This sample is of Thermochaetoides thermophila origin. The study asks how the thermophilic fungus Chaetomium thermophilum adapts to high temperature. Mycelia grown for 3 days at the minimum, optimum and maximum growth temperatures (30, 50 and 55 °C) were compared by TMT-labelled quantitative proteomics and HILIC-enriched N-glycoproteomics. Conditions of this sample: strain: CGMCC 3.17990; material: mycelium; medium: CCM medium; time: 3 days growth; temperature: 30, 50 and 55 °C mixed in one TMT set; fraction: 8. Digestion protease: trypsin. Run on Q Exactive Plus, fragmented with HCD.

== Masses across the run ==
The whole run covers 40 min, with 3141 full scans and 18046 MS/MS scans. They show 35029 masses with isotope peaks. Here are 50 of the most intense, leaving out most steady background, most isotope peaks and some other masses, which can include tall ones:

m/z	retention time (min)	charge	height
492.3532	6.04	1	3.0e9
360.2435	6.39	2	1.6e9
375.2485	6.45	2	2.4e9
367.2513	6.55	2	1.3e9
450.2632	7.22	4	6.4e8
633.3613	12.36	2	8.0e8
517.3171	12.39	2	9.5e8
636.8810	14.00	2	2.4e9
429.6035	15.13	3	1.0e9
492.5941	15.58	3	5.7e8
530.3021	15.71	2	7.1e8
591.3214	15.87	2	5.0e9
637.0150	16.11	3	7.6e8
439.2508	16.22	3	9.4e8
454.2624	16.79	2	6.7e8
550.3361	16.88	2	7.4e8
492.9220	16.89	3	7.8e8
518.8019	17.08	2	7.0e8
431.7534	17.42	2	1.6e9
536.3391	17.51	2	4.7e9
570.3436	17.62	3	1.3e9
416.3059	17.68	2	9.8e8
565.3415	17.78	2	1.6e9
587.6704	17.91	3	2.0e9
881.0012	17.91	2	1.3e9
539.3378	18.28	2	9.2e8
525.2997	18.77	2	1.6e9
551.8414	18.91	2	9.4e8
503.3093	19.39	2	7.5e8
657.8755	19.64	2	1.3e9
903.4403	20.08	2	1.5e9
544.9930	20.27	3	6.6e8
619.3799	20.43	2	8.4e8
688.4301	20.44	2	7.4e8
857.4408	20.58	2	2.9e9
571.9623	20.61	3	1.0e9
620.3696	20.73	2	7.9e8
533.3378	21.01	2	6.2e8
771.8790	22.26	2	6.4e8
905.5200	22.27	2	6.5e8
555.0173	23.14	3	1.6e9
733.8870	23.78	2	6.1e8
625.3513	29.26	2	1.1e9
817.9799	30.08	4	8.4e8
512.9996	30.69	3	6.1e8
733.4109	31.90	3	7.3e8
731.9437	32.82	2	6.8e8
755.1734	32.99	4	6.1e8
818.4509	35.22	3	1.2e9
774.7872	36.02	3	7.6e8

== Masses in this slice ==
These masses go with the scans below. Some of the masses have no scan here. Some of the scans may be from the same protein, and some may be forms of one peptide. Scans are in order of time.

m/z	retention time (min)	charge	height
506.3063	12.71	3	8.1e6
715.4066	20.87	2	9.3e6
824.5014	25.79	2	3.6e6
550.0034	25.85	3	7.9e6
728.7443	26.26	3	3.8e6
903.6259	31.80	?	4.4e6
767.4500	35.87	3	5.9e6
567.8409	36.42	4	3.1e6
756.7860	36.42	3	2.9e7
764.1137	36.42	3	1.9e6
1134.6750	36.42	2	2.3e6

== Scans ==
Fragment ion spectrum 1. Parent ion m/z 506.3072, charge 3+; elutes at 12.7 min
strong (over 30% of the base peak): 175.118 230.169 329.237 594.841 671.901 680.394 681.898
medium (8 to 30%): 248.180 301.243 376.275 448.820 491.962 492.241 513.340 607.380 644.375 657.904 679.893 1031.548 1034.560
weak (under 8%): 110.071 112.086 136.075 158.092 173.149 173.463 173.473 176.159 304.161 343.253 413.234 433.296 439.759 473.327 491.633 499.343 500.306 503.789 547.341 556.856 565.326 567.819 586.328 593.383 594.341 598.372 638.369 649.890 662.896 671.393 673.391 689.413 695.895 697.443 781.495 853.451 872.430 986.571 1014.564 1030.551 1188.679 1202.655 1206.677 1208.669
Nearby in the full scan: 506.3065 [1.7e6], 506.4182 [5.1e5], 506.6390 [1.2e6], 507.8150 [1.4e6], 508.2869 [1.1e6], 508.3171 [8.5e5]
Fragment annotation:
ion	m/z
y1	175.12
y2	304.16
y4	492.24
y8	1188.68
y8^2	594.84
b1	329.24
b4^2	448.82
b5^2	513.34
b6^2	556.86
b7^2	607.38
b8^2	671.90
y1-17	158.09
y8-17^2	586.33
b7-18^2	598.37
b8-18^2	662.90
a1	301.24
prec-18^3	500.31
int(PLK[TMT6plex]E)	697.44
imm R-17	112.09
whole tag	230.17
Sequences that fit:
#1 [TMT6plex]-VPLK[TMT6plex]ESTER: 0.99
From: Uncharacterized protein (CTHT_0030950, G0S472, Chaetomium thermophilum)

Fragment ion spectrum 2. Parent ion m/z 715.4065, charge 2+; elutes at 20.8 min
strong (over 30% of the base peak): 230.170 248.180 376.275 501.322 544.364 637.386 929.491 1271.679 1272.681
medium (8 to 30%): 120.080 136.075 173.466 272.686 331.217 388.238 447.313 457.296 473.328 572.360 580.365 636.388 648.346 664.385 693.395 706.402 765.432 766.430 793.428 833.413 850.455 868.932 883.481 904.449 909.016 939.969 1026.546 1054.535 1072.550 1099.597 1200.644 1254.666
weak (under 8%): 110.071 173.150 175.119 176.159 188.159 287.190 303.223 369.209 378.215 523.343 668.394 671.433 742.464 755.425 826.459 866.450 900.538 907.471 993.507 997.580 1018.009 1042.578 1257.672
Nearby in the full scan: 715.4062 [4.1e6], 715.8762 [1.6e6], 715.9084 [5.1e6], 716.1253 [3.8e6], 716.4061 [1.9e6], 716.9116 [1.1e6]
Fragment annotation:
ion	m/z
y1	376.28
y2	523.34
y3	580.37
y4	637.39
y5	766.43
y6	929.49
y7	1042.58
y8	1099.60
b1	331.22
b2	388.24
b3	501.32
b4	664.39
b5	793.43
b6	850.46
b7	907.47
b8	1054.54
a1	303.22
a3	473.33
a4	636.39
a5	765.43
a8	1026.55
prec-18^2	706.40
imm F	120.08
imm Y	136.08
whole tag	230.17
Sequences that fit:
#1 [TMT6plex]-TGIYEGGFK[TMT6plex]: 0.99
From: protein-histidine N-methyltransferase (CTHT_0060940, G0SF63, Chaetomium thermophilum)

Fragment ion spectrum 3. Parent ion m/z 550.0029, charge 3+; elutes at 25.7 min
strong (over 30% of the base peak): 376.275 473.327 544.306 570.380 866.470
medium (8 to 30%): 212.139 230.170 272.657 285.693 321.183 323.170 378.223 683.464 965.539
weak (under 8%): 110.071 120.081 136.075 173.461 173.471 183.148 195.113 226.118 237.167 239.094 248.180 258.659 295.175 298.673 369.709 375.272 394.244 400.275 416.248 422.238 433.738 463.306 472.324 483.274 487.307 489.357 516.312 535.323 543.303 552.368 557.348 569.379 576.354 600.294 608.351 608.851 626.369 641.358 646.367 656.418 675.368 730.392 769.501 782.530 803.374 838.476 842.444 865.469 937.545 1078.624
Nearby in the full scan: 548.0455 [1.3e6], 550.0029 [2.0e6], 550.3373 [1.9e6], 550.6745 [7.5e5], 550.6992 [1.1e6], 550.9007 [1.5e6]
Fragment annotation:
ion	m/z
y1	376.28
y2	473.33
y2^2	237.17
y3	570.38
y3^2	285.69
y4	683.46
y5	782.53
b1	416.25
b2	544.31
b3	641.36
b5	866.47
b6	965.54
b7	1078.62
y3-18	552.37
a2	516.31
a5	838.48
a6	937.55
int(PP)	195.11
int(QP)	226.12
int(QPP)	323.17
int(PPQV)	422.24
int(PPQVL)	535.32
whole tag	230.17
Sequences that fit:
#1 [TMT6plex]-WQPPQVLPPK[TMT6plex]: 0.99
From: Carboxylic ester hydrolase (CTHT_0031800, G0S4V4, Chaetomium thermophilum)

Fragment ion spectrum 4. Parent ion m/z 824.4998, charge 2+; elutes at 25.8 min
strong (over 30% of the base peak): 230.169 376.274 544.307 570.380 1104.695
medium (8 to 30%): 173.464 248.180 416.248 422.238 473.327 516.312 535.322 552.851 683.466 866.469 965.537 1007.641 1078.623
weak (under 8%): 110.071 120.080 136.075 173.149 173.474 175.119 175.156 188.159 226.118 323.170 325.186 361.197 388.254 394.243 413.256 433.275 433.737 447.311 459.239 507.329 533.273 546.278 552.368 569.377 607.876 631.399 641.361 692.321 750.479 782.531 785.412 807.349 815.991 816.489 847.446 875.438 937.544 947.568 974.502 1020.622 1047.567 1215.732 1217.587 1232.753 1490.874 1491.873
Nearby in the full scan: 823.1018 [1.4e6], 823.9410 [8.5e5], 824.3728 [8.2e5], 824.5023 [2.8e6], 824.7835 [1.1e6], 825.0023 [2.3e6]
Same neutral mass as scan 3, in a different charge state and at about the same time. Shared peaks include that scan's b5, b6, b7, y1, y2, y3, y4 and y5.
Fragment annotation:
ion	m/z
y1	376.27
y2	473.33
y3	570.38
y4	683.47
y5	782.53
y7	1007.64
y8	1104.70
y8^2	552.85
y9	1232.75
b1	416.25
b2	544.31
b3	641.36
b5	866.47
b6	965.54
b7	1078.62
y3-18	552.37
y9-17	1215.73
a1	388.25
a2	516.31
a6	937.54
prec-17^2	815.99
int(QP)	226.12
int(QPP)	323.17
int(PQV)	325.19
int(PPQV)	422.24
int(PPQVL)	535.32
whole tag	230.17
prec-17^2 13C	816.49
Sequences that fit:
#1 [TMT6plex]-WQPPQVLPPK[TMT6plex]: 0.99
From: Carboxylic ester hydrolase (CTHT_0031800, G0S4V4, Chaetomium thermophilum)

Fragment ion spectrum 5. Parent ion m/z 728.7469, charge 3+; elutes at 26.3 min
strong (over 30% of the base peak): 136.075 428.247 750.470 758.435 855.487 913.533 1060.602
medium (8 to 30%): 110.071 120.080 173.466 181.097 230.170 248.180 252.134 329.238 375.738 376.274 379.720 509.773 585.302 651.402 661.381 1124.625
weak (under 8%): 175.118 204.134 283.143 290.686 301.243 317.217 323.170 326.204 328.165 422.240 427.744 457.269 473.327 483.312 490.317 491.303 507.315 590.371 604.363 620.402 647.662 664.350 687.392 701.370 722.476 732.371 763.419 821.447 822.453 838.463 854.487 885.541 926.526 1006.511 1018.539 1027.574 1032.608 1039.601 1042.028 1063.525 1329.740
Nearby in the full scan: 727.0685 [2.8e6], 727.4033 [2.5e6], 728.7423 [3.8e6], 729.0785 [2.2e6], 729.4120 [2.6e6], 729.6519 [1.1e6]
Fragment annotation:
ion	m/z
y1	376.27
y2	490.32
y3	604.36
y4	661.38
y5	758.44
y5^2	379.72
y6	855.49
y6^2	428.25
y7	926.53
y8	1027.57
y9	1124.63
b1	329.24
b3	483.31
b5	651.40
b6	750.47
b7	913.53
b8	1060.60
b11	1329.74
y6-17	838.46
a1	301.24
a6	722.48
a7	885.54
a8	1032.61
int(PGP)	252.13
int(PGPA)	323.17
int(PGPAV)	422.24
int(PGPAVY)	585.30
imm F	120.08
imm Y	136.08
whole tag	230.17
Sequences that fit:
#1 [TMT6plex]-VPGPAVYFPTAPPGNNK[TMT6plex]: 0.99
From: lytic cellulose monooxygenase (C4-dehydrogenating) (CTHT_0031380, G0S4L0, Chaetomium thermophilum)

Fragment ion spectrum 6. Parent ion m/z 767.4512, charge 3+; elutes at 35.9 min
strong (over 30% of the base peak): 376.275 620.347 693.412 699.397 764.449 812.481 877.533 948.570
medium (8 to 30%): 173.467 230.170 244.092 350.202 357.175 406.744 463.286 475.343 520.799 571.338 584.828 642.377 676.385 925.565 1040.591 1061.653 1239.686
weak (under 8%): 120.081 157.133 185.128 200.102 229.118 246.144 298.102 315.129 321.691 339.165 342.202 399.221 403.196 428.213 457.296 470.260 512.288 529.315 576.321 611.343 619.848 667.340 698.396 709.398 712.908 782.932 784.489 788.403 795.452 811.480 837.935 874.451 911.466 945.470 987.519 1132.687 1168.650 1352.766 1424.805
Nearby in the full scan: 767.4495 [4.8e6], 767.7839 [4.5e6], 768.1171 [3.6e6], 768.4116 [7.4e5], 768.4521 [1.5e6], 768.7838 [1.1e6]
Fragment annotation:
ion	m/z
y1	376.28
y2	475.34
y3	693.41
y4	764.45
y5	877.53
y6	948.57
y7	1061.65
y8	1132.69
b3	457.30
b4	571.34
b5	642.38
b6	699.40
b7	812.48
b8	925.57
b9	1040.59
b10	1168.65
b11	1239.69
b12	1352.77
y3-17	676.39
b7-17	795.45
a7	784.49
int(AL-28)	157.13
int(AL)	185.13
int(QA)	200.10
int(LD)	229.12
int(DQ)	244.09
int(DQA)	315.13
int(LLD)	342.20
int(LDQ)	357.18
int(GLLD)	399.22
int(LAW[Dioxidation])	403.20
int(LDQA)	428.21
int(LLDQ)	470.26
whole tag	230.17
Sequences that fit:
#1 [TMT6plex]-GAVNAGLLDQALALAW[Dioxidation]VK[TMT6plex]: 0.90
From: Carboxylic ester hydrolase (CTHT_0031800, G0S4V4, Chaetomium thermophilum)

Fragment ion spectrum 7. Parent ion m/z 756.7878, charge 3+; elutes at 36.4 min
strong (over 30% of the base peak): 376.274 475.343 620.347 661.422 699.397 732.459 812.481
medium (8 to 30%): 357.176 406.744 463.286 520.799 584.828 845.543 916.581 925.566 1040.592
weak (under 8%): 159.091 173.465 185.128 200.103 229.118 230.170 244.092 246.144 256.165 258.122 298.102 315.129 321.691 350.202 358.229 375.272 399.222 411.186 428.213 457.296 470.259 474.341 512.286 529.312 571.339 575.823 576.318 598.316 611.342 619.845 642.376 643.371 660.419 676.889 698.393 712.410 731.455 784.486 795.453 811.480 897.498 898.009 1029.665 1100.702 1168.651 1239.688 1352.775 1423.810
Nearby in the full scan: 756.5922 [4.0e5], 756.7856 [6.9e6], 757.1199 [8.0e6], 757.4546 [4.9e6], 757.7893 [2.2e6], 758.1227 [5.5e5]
Against scan 6, this peptide measures about 31.99 Da lighter. Recurring here: that scan's b7, b8, b9, b10, b11, b12, y1 and y2. Shifted by that mass: scan 6's y3 to 661.42, y4 to 732.46, y5 to 845.54, y6 to 916.58, y7 to 1029.67.
Fragment annotation:
ion	m/z
y1	376.27
y2	475.34
y3	661.42
y4	732.46
y5	845.54
y6	916.58
y7	1029.67
y8	1100.70
b2	358.23
b3	457.30
b4	571.34
b5	642.38
b6	699.40
b7	812.48
b8	925.57
b9	1040.59
b10	1168.65
b11	1239.69
b12	1352.78
b13	1423.81
b7-17	795.45
a7	784.49
int(AL)	185.13
int(QA)	200.10
int(LD)	229.12
int(DQ)	244.09
int(ALA)	256.17
int(AW)	258.12
int(DQA)	315.13
int(LDQ)	357.18
int(GLLD)	399.22
int(LDQA)	428.21
int(LLDQ)	470.26
imm W	159.09
whole tag	230.17
Sequences that fit:
#1 [TMT6plex]-GAVNAGLLDQALALAWVK[TMT6plex]: 0.99
From: Carboxylic ester hydrolase (CTHT_0031800, G0S4V4, Chaetomium thermophilum)

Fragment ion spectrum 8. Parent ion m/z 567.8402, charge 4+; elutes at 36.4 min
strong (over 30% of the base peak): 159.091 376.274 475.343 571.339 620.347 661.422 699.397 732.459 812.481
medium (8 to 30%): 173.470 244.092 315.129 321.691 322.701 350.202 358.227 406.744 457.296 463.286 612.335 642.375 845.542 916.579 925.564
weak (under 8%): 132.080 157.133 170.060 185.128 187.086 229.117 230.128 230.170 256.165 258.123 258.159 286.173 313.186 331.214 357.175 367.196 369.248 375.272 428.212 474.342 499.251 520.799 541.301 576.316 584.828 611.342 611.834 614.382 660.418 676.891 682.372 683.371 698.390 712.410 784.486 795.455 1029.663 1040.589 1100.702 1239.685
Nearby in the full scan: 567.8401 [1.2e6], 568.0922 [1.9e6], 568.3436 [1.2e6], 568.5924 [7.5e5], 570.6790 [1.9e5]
Same neutral mass as scan 7, in a different charge state and at about the same time. The peaks in common include scan 7's y1, y2, y3, y4, y5, y6, y7 and y8.
Fragment annotation:
ion	m/z
y1	376.27
y2	475.34
y3	661.42
y3^2	331.21
y4	732.46
y5	845.54
y6	916.58
y7	1029.66
y8	1100.70
b2	358.23
b3	457.30
b4	571.34
b5	642.38
b6	699.40
b7	812.48
b8	925.56
b9	1040.59
b11	1239.69
y3-17^2	322.70
b6-17	682.37
b7-17	795.46
a5	614.38
a7	784.49
int(AL-28)	157.13
int(AL)	185.13
int(LD)	229.12
int(AW-28)	230.13
int(DQ)	244.09
int(ALA)	256.17
int(AW)	258.12
int(QAL)	313.19
int(DQA)	315.13
int(LDQ)	357.18
int(ALAL)	369.25
int(LDQA)	428.21
imm W	159.09
whole tag	230.17
Sequences that fit:
#1 [TMT6plex]-GAVNAGLLDQALALAWVK[TMT6plex]: 0.99
From: Carboxylic ester hydrolase (CTHT_0031800, G0S4V4, Chaetomium thermophilum)

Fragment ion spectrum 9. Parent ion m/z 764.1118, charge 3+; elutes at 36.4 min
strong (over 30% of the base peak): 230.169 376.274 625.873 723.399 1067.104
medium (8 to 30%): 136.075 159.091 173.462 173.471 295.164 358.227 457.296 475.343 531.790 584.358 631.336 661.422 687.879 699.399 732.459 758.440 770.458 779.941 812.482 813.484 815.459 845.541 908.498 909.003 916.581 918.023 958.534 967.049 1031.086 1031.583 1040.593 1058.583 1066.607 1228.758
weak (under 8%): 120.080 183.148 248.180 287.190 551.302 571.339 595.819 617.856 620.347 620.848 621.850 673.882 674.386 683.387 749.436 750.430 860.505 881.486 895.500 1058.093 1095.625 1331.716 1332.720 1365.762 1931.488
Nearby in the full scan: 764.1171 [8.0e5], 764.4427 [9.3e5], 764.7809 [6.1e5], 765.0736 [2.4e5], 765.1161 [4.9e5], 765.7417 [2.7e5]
Compared with scan 7, this peptide measures about 21.97 Da heavier. Recurring here: that scan's b6, b7, y1, y2, y3, y4, y5 and y6.
Fragment annotation:
ion	m/z
y1	376.27
y2	475.34
y3	661.42
y4	732.46
y5	845.54
y6	916.58
y9	1228.76
y10	1365.76
y10^2	683.39
y14^2	860.51
y16^2	967.05
b1	287.19
b2	358.23
b3	457.30
b4	571.34
b6	699.40
b7	812.48
y10-18^2	674.39
y15-17^2	909.00
y16-17^2	958.53
prec-17^3	758.44
imm W	159.09
whole tag	230.17
Sequences that fit:
#1 [TMT6plex]-GAVNAGLLDQALALAWVK[TMT6plex], carrying a sodium ion in place of a proton (+21.982 Da) at an undetermined site: 0.90
From: Carboxylic ester hydrolase (CTHT_0031800, G0S4V4, Chaetomium thermophilum)

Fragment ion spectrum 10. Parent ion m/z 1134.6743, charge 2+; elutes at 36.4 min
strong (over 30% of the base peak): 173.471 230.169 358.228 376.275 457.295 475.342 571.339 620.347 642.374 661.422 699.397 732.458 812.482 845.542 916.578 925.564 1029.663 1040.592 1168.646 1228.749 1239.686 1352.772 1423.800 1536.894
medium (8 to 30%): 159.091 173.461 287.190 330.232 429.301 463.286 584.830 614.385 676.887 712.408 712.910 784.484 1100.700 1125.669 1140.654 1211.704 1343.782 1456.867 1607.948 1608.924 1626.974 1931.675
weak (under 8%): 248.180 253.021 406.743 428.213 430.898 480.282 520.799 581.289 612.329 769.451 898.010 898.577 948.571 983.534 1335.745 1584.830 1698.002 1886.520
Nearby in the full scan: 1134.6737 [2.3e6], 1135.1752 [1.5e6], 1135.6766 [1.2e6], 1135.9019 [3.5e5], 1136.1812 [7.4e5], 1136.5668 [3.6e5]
The same neutral mass as scan 8, at another charge and at about the same time. Shared peaks include scan 8's y1, y2, y3, y4, y5, y6, y7 and y8.
Fragment annotation:
ion	m/z
y1	376.28
y2	475.34
y3	661.42
y4	732.46
y5	845.54
y6	916.58
y7	1029.66
y8	1100.70
y9	1228.75
y10	1343.78
y11	1456.87
y13	1626.97
y14	1698.00
b1	287.19
b2	358.23
b3	457.30
b4	571.34
b5	642.37
b6	699.40
b7	812.48
b8	925.56
b9	1040.59
b10	1168.65
b11	1239.69
b12	1352.77
b13	1423.80
b14	1536.89
y15-17^2	898.01
b12-17	1335.75
a2	330.23
a3	429.30
a7	784.48
a10	1140.65
prec-18^2	1125.67
int(LDQA)	428.21
imm W	159.09
whole tag	230.17
Sequences that fit:
#1 [TMT6plex]-GAVNAGLLDQALALAWVK[TMT6plex]: 0.99
From: Carboxylic ester hydrolase (CTHT_0031800, G0S4V4, Chaetomium thermophilum)

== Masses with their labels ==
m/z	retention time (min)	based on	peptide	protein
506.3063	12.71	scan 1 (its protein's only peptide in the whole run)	[TMT6plex]-VPLK[TMT6plex]ESTER	Uncharacterized protein (G0S472) (rests on one peptide)
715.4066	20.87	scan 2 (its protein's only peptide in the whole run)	[TMT6plex]-TGIYEGGFK[TMT6plex]	protein-histidine N-methyltransferase (G0SF63) (rests on one peptide)
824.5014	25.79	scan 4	[TMT6plex]-WQPPQVLPPK[TMT6plex]	Carboxylic ester hydrolase (G0S4V4)
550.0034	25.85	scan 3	[TMT6plex]-WQPPQVLPPK[TMT6plex]	Carboxylic ester hydrolase (G0S4V4)
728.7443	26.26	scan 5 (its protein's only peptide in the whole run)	[TMT6plex]-VPGPAVYFPTAPPGNNK[TMT6plex]	lytic cellulose monooxygenase (C4-dehydrogenating) (G0S4L0) (rests on one peptide)
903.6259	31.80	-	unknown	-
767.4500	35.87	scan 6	[TMT6plex]-GAVNAGLLDQALALAW[Dioxidation]VK[TMT6plex]	Carboxylic ester hydrolase (G0S4V4)
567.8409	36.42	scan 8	[TMT6plex]-GAVNAGLLDQALALAWVK[TMT6plex]	Carboxylic ester hydrolase (G0S4V4)
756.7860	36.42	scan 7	[TMT6plex]-GAVNAGLLDQALALAWVK[TMT6plex]	Carboxylic ester hydrolase (G0S4V4)
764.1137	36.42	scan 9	[TMT6plex]-GAVNAGLLDQALALAWVK[TMT6plex] + a sodium ion in place of a proton (+21.982 Da) (site open)	Carboxylic ester hydrolase (G0S4V4)
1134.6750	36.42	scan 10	[TMT6plex]-GAVNAGLLDQALALAWVK[TMT6plex]	Carboxylic ester hydrolase (G0S4V4)

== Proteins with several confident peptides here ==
- Scans 3, 4, 6, 7, 8, 9 and 10: 2 peptides of Carboxylic ester hydrolase (CTHT_0031800, G0S4V4, Chaetomium thermophilum). These scans cover residues 106-115 and 218-235 of its 627 residues.